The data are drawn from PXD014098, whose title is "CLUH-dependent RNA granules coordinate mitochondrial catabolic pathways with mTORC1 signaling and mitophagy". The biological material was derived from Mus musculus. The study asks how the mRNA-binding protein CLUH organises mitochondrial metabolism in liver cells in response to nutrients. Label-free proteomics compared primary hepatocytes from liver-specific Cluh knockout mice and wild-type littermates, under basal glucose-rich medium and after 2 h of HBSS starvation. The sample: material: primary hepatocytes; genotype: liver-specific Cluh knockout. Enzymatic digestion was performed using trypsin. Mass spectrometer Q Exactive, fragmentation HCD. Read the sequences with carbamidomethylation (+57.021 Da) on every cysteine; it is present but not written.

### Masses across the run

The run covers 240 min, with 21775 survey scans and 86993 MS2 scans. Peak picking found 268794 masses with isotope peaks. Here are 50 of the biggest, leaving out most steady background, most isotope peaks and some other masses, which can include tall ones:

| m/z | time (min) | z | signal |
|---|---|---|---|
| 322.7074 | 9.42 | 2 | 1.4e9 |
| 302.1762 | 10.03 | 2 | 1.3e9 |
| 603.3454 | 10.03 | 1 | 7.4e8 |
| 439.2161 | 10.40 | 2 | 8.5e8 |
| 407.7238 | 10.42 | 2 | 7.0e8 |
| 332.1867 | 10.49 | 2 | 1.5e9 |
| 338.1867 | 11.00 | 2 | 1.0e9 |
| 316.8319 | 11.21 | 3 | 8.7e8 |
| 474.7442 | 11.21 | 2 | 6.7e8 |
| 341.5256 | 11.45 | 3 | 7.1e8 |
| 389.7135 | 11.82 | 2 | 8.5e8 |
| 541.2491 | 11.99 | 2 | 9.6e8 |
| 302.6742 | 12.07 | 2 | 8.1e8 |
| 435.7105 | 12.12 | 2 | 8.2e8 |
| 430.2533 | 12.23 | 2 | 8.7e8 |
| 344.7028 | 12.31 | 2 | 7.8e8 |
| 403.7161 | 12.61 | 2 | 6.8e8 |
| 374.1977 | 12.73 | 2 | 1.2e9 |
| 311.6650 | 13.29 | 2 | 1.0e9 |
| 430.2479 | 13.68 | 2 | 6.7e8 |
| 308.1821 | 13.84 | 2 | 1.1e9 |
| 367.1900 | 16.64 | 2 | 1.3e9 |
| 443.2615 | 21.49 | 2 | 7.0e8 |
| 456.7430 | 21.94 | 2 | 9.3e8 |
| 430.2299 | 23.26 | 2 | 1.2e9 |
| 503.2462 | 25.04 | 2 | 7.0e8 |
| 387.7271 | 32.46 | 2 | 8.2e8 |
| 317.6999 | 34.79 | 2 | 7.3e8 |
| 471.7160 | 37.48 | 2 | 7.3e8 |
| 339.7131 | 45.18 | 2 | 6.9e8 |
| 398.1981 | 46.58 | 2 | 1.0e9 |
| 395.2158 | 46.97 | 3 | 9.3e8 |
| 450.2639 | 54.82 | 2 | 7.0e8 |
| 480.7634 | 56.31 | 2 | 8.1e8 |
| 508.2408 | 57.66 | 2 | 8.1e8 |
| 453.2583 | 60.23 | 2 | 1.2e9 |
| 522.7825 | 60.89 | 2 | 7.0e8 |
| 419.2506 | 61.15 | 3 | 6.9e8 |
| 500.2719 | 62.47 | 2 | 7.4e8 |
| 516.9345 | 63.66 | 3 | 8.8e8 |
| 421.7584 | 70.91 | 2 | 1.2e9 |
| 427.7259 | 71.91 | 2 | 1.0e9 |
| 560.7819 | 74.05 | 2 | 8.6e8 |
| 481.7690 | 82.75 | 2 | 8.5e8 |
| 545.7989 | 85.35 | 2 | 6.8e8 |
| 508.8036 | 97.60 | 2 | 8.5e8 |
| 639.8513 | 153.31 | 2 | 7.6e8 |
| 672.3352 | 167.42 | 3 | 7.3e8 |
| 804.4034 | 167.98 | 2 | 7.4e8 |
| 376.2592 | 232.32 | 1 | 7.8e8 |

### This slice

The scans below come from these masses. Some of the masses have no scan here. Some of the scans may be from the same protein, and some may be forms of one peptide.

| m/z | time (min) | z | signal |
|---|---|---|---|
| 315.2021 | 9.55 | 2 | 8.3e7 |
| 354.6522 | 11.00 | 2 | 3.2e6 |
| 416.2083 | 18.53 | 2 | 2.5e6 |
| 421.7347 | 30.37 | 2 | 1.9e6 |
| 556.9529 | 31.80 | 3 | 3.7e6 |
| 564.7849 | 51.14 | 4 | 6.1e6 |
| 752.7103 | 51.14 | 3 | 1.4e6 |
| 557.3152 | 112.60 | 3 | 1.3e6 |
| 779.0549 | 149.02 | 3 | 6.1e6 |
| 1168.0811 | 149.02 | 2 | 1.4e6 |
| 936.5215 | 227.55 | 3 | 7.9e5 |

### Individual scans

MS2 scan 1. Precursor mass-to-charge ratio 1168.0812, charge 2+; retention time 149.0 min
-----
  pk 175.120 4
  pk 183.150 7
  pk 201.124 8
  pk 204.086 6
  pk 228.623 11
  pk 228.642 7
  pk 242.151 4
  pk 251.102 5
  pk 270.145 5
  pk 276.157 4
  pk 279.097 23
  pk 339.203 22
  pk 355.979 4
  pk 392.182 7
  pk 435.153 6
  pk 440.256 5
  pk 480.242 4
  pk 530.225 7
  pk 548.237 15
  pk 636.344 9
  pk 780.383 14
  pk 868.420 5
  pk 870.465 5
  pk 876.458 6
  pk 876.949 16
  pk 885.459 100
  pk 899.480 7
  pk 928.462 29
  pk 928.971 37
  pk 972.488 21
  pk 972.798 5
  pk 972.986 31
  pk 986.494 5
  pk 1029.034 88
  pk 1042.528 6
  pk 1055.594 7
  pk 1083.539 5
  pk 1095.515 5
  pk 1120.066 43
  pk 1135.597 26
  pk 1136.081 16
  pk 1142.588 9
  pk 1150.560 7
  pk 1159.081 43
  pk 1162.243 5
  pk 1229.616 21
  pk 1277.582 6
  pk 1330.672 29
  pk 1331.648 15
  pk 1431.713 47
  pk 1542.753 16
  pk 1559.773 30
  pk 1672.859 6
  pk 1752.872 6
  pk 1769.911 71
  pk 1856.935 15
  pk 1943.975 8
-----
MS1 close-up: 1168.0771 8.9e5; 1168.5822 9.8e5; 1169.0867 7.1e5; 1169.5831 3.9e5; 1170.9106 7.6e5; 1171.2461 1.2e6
Candidate sequences:
#1 YDLSSPIQTTSTLYERGFEK (99%)
Peak identities: int. LS = 201.124; int. IQ = 242.151; a2 = 251.102; y2 = 276.157; b2 = 279.097; int. PIQ = 339.203; b3 = 392.182; y4 = 480.242; b5-H2O = 548.237; y5 = 636.344; y13++ = 780.383; y15-H2O++ = 876.458; y15-NH3++ = 876.949; y15++ = 885.459; y7 = 928.462; y16++ = 928.971; y17++ = 972.488; y17++ iso1 = 972.986; y18++ = 1029.034; y9 = 1142.588; parent-H2O++ = 1159.081; y10 = 1229.616; b12-NH3 = 1277.582; y11 = 1330.672; y12 = 1431.713; y13-NH3 = 1542.753; y13 = 1559.773; y14 = 1672.859; y15-NH3 = 1752.872; y15 = 1769.911; y16 = 1856.935; y17 = 1943.975

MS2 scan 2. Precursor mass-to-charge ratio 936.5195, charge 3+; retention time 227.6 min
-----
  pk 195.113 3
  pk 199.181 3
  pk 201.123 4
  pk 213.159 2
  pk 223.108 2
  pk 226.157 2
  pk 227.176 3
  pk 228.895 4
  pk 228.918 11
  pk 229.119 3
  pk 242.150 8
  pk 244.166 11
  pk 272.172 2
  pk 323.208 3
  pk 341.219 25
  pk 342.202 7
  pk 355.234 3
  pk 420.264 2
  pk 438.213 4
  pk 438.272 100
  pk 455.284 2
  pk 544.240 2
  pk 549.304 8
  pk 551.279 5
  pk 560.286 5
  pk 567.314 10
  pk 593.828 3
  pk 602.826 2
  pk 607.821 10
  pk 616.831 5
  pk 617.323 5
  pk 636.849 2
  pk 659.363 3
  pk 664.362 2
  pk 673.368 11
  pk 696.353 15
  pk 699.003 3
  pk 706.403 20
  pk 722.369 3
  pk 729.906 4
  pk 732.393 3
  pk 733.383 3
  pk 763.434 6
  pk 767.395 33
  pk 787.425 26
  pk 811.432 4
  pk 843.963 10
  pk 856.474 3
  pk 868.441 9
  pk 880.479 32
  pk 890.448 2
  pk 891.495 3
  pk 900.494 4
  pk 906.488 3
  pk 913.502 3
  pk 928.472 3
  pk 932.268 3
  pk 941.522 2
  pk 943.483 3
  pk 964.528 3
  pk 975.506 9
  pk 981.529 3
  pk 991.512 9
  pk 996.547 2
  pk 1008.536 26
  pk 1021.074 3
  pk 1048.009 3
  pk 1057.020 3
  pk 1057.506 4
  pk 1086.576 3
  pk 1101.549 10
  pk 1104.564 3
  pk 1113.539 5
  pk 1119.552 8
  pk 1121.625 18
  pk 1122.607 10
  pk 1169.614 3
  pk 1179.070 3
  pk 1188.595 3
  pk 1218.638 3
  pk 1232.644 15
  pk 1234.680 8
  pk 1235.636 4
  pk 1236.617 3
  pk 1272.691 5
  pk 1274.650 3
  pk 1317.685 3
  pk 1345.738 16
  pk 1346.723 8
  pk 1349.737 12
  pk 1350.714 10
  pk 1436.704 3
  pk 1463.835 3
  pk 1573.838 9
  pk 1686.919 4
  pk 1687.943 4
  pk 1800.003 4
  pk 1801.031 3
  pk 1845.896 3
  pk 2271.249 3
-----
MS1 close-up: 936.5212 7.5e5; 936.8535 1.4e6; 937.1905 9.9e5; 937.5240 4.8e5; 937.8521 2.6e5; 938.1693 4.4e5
Candidate sequences:
#1 AAFRFLGPDGSLLLDLLQLAEEPPPK (99%)
Peak identities: int. PP = 195.113; int. LL-CO = 199.181; int. SL = 201.123; y2-H2O = 226.157; int. LL = 227.176; int. LD = 229.119; int. LQ = 242.150; y2 = 244.166; y3-H2O = 323.208; y3 = 341.219; int. LLD = 342.202; int. LLQ = 355.234; y4-H2O = 420.264; y4 = 438.272; int. LLLD = 455.284; y5-H2O = 549.304; b11-H2O++ = 551.279; b11++ = 560.286; y5 = 567.314; b12-H2O++ = 607.821; b12++ = 616.831; b13-H2O++ = 664.362; b13++ = 673.368; y6 = 696.353; b6 = 706.403; b14++ = 729.906; b7 = 763.434; y7 = 767.395; b15++ = 787.425; b16++ = 843.963; y8 = 880.479; b17-H2O++ = 891.495; b17++ = 900.494; b18++ = 964.528; b9 = 975.506; y9-NH3 = 991.512; y9 = 1008.536; b19++ = 1021.074; b11-H2O = 1101.549; b11 = 1119.552; y10 = 1121.625; b12 = 1232.644; b13 = 1345.738; y12 = 1349.737; b15 = 1573.838; b16 = 1686.919; b17 = 1800.003

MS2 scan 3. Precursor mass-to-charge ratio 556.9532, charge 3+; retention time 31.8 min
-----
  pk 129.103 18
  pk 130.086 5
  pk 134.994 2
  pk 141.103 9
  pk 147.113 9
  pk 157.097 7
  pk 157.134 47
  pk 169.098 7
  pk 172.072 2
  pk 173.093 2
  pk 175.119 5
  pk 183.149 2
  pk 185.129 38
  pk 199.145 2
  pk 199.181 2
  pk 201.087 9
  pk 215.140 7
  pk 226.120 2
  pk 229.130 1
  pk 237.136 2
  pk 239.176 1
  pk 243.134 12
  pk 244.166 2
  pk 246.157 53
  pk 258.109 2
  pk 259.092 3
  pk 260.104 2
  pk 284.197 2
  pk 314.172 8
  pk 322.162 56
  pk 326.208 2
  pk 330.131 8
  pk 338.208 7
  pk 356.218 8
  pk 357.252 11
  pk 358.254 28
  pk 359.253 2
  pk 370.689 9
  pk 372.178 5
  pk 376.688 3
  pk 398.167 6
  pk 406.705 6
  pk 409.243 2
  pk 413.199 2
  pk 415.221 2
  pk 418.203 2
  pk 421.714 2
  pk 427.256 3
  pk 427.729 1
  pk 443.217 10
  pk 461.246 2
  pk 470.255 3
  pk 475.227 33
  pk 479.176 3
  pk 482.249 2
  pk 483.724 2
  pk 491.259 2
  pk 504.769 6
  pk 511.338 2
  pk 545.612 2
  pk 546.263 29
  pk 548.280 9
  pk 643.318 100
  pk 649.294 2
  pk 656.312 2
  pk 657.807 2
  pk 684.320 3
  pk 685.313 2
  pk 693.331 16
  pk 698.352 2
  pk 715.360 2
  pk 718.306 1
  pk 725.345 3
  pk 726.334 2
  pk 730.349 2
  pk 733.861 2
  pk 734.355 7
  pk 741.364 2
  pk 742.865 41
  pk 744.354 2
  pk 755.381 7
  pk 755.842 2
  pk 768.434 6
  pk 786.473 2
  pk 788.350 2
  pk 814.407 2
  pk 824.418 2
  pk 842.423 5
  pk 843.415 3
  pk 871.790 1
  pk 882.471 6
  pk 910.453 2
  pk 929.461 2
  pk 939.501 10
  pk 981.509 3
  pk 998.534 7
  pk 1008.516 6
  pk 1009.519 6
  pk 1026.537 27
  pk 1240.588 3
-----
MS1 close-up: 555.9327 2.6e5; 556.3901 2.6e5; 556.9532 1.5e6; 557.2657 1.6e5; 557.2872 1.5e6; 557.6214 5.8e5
Candidate sequences:
#1 ALVARQENGSPAGGDAR (99%)
Peak identities: int. PA-CO = 141.103; a2 = 157.134; int. PA = 169.098; int. NG = 172.072; y1 = 175.119; b2 = 185.129; int. PAG = 226.120; y2-NH3 = 229.130; y2 = 246.157; int. QE = 258.109; b3 = 284.197; y7++ = 322.162; int. PAGGD = 398.167; y4 = 418.203; b9-H2O++ = 461.246; b9++ = 470.255; y5 = 475.227; b10-H2O++ = 504.769; b5 = 511.338; y6 = 546.263; y7 = 643.318; y13-NH3++ = 649.294; y13++ = 657.807; y14-H2O++ = 684.320; y14++ = 693.331; y8 = 730.349; y15-H2O++ = 733.861; y15-NH3++ = 734.355; y15++ = 742.865; b7 = 768.434; b8 = 882.471; b9 = 939.501; a10 = 998.534; b10-H2O = 1008.516; b10-H2O iso1 = 1009.519; b10 = 1026.537

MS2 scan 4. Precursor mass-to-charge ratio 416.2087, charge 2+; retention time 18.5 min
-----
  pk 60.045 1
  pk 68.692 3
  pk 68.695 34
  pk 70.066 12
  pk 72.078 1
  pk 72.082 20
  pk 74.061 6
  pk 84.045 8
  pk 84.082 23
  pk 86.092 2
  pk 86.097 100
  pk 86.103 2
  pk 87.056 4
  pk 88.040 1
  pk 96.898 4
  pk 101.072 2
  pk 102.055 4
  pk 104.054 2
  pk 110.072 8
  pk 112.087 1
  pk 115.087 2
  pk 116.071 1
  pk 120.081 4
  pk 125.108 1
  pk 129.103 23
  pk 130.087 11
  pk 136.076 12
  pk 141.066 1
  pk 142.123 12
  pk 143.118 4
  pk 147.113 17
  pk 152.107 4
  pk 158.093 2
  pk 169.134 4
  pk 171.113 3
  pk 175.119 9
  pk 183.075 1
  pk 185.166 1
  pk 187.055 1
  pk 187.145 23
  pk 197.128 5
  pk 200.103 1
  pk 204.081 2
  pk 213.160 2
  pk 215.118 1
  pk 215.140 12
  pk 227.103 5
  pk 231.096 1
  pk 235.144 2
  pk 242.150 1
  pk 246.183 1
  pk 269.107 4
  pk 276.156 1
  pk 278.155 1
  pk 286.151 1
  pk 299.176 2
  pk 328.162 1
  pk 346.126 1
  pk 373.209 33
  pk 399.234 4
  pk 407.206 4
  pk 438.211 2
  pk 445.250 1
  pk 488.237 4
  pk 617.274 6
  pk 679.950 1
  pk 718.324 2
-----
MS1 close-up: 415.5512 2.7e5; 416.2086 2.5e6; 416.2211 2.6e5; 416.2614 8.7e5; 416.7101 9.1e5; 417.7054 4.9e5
Candidate sequences:
#1 LTEDPEK (99%)
Peak identities: immonium P = 70.066; immonium T = 74.061; immonium E-H2O = 84.045; immonium K-NH3 = 84.082; immonium L/I = 86.097; immonium D = 88.040; immonium E = 102.055; y1-H2O = 129.103; y1-NH3 = 130.087; y1 = 147.113; a2 = 187.145; b2-H2O = 197.128; b2 = 215.140; int. PE = 227.103; int. TE = 231.096; y2 = 276.156; int. TED = 346.126; y3 = 373.209; parent-H2O++ = 407.206; y4 = 488.237; y5 = 617.274; y6 = 718.324

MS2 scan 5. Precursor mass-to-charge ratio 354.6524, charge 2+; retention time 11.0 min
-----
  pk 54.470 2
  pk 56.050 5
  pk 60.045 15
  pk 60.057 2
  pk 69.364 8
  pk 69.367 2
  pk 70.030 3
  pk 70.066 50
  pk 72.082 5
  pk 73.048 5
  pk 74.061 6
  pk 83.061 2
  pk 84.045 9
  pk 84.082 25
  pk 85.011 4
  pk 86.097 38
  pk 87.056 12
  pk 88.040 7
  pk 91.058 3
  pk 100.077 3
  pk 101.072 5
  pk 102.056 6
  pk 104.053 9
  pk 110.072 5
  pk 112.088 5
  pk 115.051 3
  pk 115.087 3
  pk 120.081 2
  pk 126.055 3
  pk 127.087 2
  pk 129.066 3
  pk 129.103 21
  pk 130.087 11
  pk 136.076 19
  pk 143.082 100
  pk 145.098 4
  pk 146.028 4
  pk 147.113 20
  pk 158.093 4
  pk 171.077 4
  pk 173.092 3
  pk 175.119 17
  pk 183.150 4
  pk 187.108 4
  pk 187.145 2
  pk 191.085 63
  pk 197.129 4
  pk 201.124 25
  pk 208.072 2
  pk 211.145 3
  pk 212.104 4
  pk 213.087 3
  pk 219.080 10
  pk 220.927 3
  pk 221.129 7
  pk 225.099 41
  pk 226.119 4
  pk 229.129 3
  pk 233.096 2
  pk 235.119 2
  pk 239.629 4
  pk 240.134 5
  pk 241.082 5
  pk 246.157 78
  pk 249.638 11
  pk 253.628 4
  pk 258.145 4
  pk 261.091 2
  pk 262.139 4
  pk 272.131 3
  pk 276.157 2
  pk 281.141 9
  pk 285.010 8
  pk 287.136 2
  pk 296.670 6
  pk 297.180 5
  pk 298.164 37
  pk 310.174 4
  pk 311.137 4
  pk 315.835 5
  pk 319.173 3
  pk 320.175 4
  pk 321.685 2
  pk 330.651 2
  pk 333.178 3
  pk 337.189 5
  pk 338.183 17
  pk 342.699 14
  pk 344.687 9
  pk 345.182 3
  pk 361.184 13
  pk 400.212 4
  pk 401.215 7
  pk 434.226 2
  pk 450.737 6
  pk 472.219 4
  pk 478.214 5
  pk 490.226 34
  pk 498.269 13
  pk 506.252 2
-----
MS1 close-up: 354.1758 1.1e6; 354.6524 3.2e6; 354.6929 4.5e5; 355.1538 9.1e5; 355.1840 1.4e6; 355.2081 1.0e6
Candidate sequences: unidentified

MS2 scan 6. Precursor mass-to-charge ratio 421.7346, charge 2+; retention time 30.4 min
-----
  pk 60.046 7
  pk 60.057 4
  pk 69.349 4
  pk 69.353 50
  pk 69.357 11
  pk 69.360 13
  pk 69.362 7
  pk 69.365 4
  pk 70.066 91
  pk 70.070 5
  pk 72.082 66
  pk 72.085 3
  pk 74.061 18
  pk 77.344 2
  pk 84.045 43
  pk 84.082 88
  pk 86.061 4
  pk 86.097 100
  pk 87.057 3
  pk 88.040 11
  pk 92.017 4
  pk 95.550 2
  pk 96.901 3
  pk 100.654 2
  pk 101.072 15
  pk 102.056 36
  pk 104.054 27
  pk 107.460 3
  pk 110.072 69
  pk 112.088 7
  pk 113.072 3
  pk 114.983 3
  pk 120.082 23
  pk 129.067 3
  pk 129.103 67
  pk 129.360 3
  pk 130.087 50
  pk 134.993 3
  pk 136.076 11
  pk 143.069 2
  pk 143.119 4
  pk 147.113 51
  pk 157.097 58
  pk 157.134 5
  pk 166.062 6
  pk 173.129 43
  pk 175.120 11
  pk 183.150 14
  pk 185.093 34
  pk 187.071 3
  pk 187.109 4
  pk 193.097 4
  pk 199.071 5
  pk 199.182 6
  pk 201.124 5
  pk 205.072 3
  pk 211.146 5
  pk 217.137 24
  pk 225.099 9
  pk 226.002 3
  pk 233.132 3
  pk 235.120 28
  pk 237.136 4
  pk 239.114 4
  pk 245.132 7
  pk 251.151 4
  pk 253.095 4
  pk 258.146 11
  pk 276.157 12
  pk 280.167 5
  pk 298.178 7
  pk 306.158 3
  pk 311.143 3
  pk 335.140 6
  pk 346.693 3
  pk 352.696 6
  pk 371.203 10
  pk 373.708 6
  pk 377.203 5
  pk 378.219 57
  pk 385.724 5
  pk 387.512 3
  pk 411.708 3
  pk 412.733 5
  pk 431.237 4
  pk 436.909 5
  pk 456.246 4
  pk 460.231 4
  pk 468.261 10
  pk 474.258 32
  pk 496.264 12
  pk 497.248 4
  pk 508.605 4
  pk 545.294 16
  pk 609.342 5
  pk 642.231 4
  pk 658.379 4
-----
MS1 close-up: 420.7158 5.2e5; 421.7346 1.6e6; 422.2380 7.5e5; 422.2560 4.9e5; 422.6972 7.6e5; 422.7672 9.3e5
Candidate sequences:
#1 SPLAPTEK (99%)
Peak identities: a1 = 60.046; immonium P = 70.066; immonium T = 74.061; immonium E-H2O = 84.045; immonium K-NH3 = 84.082; immonium L/I = 86.097; immonium E = 102.056; y1-H2O = 129.103; y1-NH3 = 130.087; y1 = 147.113; a2 = 157.097; b2 = 185.093; y2-H2O = 258.146; y2 = 276.157; b3-H2O = 280.167; b3 = 298.178; y3 = 377.203; y7++ = 378.219; parent-H2O++ = 412.733; y4-H2O = 456.246; y4 = 474.258; y5 = 545.294; y6 = 658.379

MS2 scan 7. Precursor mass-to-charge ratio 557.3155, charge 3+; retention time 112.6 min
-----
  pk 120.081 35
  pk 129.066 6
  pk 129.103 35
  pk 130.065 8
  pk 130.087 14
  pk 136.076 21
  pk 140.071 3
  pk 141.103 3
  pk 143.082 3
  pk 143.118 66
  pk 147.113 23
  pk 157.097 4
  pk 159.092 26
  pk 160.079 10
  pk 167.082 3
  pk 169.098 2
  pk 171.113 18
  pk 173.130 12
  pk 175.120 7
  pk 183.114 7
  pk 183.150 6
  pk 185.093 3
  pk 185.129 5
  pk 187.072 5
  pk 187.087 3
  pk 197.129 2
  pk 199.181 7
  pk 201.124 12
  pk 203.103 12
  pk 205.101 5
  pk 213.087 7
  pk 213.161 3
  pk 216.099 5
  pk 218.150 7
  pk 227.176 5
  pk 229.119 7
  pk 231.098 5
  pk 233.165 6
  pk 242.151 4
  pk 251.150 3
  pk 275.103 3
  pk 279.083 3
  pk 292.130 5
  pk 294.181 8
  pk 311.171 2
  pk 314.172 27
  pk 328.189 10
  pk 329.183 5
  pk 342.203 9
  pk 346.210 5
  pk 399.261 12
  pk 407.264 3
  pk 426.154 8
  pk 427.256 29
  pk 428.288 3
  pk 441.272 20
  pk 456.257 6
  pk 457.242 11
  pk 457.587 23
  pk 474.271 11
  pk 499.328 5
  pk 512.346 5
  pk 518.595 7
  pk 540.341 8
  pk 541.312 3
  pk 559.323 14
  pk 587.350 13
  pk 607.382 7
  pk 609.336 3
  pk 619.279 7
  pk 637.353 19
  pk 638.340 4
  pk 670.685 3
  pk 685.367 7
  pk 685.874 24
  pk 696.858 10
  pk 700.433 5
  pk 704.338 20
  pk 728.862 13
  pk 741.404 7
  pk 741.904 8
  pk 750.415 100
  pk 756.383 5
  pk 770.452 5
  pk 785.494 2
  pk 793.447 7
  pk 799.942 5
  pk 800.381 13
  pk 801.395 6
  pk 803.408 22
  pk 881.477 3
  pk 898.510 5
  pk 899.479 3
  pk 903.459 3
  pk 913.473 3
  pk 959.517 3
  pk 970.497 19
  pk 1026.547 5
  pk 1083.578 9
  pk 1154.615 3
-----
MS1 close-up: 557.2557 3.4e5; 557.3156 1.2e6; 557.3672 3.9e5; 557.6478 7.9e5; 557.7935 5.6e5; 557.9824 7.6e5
Candidate sequences:
#1 AVGVRLDSGDLLQQAK (99%)
Peak identities: y1-H2O = 129.103; y1-NH3 = 130.087; a2 = 143.118; y1 = 147.113; b2 = 171.113; y2-NH3 = 201.124; y2 = 218.150; y5++ = 294.181; y3-NH3 = 329.183; int. DLL = 342.203; y3 = 346.210; y4-H2O = 456.257; y4-NH3 = 457.242; y4 = 474.271; y5 = 587.350; y6 = 700.433; y14-H2O++ = 741.404; y14-NH3++ = 741.904; y14++ = 750.415; y15++ = 799.942; y9 = 959.517; b10 = 970.497; b11 = 1083.578

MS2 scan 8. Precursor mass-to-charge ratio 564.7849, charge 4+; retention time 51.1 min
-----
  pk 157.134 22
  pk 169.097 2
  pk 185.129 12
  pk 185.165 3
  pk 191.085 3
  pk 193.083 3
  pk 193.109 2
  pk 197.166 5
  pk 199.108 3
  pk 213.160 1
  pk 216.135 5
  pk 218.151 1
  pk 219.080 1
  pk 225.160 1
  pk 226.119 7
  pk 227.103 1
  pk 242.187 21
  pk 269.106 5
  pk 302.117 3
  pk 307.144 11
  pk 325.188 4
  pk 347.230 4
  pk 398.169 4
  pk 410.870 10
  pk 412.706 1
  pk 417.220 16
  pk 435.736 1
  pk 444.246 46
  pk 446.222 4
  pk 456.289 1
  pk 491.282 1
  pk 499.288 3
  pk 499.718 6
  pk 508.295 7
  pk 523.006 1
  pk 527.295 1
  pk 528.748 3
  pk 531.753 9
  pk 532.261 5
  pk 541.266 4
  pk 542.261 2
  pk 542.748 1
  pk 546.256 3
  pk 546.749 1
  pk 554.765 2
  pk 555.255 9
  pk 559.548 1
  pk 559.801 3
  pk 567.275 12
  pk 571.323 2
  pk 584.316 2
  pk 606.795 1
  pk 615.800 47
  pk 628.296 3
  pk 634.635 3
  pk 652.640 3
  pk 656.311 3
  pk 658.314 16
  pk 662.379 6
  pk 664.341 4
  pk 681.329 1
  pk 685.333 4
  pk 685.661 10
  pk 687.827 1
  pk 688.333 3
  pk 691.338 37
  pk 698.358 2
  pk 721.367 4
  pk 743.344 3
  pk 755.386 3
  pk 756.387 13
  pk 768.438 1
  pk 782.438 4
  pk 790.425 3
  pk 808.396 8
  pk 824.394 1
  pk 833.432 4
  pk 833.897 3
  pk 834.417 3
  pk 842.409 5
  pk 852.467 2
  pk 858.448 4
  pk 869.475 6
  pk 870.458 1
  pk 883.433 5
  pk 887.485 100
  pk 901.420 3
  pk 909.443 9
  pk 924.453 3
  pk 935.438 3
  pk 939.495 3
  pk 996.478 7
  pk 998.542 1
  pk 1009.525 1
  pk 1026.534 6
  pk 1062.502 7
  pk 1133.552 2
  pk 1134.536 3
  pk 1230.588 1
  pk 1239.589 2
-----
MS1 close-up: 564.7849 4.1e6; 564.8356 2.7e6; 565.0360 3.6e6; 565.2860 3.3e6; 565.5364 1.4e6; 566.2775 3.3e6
Against scan 3, this peptide measures about 587.27 Da heavier. The peaks in common include scan 3's b2, b7, b9 and b10. Moved by the same mass, divided by the ion's charge: scan 3's y2 to 833.432 (y7 here), y5 to 1062.502 (y10 here), y7 to 1230.588 (y12 here), y7++ to 615.800 (y12++ here).
Candidate sequences:
#1 ALVARQENGSPAGGDARGLECK (99%)
Peak identities: a2 = 157.134; b2 = 185.129; int. PAG = 226.119; y2 = 307.144; int. PAGGD = 398.169; y12+++ = 410.870; y7++ = 417.220; y10++ = 531.753; y11++ = 567.275; y12-H2O++ = 606.795; y12++ = 615.800; y18+++ = 634.635; y19+++ = 658.314; y14++ = 687.827; y20+++ = 691.338; b7 = 768.438; y7 = 833.432; b9 = 939.495; a10 = 998.542; b10 = 1026.534; y10 = 1062.502; y12 = 1230.588
Another precursor seems to contribute: LKPQVSESKL, 2+, precursor 564.84. Ions: b2 = 242.187; y3 = 347.230; b7 = 782.438; b8 = 869.475; y8 = 887.485

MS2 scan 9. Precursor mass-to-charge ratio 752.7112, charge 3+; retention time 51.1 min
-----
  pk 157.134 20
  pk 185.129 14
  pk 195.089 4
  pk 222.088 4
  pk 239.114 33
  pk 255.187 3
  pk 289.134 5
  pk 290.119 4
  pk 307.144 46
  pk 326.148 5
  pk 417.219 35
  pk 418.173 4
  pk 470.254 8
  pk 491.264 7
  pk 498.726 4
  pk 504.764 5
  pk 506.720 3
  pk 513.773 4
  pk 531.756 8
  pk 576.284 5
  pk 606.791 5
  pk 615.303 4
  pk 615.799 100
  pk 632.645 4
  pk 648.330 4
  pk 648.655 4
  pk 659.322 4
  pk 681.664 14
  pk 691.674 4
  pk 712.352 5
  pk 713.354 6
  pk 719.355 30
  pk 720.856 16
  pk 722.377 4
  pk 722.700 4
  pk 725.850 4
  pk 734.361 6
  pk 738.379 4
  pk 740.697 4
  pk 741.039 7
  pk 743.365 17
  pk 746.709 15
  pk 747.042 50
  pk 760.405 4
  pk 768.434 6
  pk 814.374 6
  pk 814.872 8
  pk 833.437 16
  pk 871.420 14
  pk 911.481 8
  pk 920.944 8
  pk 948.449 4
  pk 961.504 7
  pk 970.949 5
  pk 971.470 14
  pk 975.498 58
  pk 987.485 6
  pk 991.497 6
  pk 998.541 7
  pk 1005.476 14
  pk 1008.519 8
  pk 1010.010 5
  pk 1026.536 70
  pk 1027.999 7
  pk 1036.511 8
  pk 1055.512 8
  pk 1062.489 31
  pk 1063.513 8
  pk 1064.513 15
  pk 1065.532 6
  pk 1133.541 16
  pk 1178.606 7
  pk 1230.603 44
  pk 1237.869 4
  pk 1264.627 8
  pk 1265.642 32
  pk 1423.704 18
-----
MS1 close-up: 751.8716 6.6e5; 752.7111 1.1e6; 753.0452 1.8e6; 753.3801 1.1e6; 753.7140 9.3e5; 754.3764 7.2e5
The same neutral mass as scan 8, in a different charge state and at about the same time. Shared peaks include that scan's b10, y2, y7, y7++, y10, y10++, y12 and y12++.
Candidate sequences:
#1 ALVARQENGSPAGGDARGLECK (99%)
Peak identities: a2 = 157.134; b2 = 185.129; y2-H2O = 289.134; y2-NH3 = 290.119; y2 = 307.144; y7++ = 417.219; y3-H2O = 418.173; b9++ = 470.254; b10-H2O++ = 504.764; b10++ = 513.773; y10++ = 531.756; y12-H2O++ = 606.791; y12++ = 615.799; y13++ = 659.322; b15++ = 712.352; parent-H2O+++ = 746.709; parent-NH3+++ = 747.042; b7 = 768.434; y7 = 833.437; y8 = 948.449; b20++ = 975.498; y9-H2O = 987.485; a10 = 998.541; y9 = 1005.476; b10-H2O = 1008.519; b10 = 1026.536; y20-NH3++ = 1027.999; y20++ = 1036.511; b21++ = 1055.512; y10 = 1062.489; y11 = 1133.541; y12 = 1230.603; b15 = 1423.704

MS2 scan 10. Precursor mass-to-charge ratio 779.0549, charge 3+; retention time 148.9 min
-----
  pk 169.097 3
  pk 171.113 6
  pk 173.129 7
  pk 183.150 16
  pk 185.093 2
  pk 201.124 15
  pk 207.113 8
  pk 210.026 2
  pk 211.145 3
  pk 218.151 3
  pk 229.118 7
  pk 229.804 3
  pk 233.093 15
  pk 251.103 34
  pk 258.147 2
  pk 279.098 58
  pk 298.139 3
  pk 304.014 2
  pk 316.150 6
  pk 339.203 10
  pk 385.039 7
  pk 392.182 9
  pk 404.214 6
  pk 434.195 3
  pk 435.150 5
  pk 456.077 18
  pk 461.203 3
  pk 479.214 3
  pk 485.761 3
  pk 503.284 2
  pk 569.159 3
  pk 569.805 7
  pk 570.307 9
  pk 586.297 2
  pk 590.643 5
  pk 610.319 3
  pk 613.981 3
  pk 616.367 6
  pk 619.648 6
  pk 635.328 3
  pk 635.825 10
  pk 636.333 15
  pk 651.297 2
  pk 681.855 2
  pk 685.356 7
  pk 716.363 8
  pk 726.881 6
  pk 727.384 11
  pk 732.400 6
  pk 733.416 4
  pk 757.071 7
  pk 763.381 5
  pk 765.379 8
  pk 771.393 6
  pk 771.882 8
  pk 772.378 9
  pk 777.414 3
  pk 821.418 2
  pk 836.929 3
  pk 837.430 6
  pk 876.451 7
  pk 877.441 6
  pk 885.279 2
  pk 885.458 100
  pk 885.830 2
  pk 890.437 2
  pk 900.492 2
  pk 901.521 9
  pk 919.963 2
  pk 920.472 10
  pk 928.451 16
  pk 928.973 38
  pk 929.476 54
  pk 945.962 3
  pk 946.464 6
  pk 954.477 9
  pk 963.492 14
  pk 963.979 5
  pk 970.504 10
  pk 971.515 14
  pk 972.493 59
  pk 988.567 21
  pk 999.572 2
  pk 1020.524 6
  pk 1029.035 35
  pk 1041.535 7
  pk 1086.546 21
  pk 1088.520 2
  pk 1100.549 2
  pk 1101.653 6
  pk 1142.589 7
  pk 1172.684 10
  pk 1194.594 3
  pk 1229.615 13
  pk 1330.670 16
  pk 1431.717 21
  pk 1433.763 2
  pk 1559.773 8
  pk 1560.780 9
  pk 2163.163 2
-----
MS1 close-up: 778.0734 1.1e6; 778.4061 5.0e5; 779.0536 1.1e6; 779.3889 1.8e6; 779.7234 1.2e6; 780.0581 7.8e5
The same neutral mass as scan 1, in a different charge state and at about the same time. The peaks in common include scan 1's y10, y11, y12, y13, y15++, y16++, y17++ and y18++.
Candidate sequences:
#1 YDLSSPIQTTSTLYERGFEK (99%)
Peak identities: int. LS-CO = 173.129; int. PI-CO = 183.150; int. SP = 185.093; int. LS = 201.124; int. PI = 211.145; int. DL = 229.118; a2 = 251.103; y2-H2O = 258.147; b2 = 279.098; int. DLS-H2O = 298.139; int. DLS = 316.150; int. PIQ = 339.203; b3 = 392.182; b4-H2O = 461.203; b4 = 479.214; y12++ = 716.363; y6 = 765.379; y13-H2O++ = 771.393; y13-NH3++ = 771.882; y13-NH3++ iso1 = 772.378; y14++ = 836.929; y15-H2O++ = 876.451; y15++ = 885.458; y16-H2O++ = 919.963; y16-NH3++ = 920.472; y7 = 928.451; y16++ = 928.973; y16++ iso1 = 929.476; y17-H2O++ = 963.492; y17-NH3++ = 963.979; y17++ = 972.493; y18-NH3++ = 1020.524; y18++ = 1029.035; y8 = 1041.535; y19++ = 1086.546; b10-H2O = 1088.520; y9 = 1142.589; y10 = 1229.615; y11 = 1330.670; y12 = 1431.717; y13 = 1559.773; y13 iso1 = 1560.780

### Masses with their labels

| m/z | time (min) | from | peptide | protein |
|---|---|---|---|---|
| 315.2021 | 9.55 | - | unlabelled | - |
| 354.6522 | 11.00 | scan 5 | unlabelled | - |
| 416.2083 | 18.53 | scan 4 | LTEDPEK | Naprt |
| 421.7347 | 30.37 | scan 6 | SPLAPTEK | Lpgat1 |
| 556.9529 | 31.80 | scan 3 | ALVARQENGSPAGGDAR | Lpgat1 |
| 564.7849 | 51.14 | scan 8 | ALVARQENGSPAGGDARGLECK | Lpgat1 |
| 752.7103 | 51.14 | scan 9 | ALVARQENGSPAGGDARGLECK | Lpgat1 |
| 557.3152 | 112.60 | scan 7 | AVGVRLDSGDLLQQAK | Naprt |
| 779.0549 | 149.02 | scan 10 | YDLSSPIQTTSTLYERGFEK | Tmem214 |
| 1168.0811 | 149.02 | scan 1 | YDLSSPIQTTSTLYERGFEK | Tmem214 |
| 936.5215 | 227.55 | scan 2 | AAFRFLGPDGSLLLDLLQLAEEPPPK | Naprt |

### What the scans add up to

- Scans 2, 4 and 7: 3 peptides of Nicotinate phosphoribosyltransferase (Naprt, Q8CC86). These scans cover residues 314-329, 408-414 and 422-447 of its 538 residues.
- Scans 3, 6, 8 and 9: 3 peptides of MKIAA0205 protein (Lpgat1, Q6A0A4). These scans cover residues 44-51 and 283-304 of its 429 residues.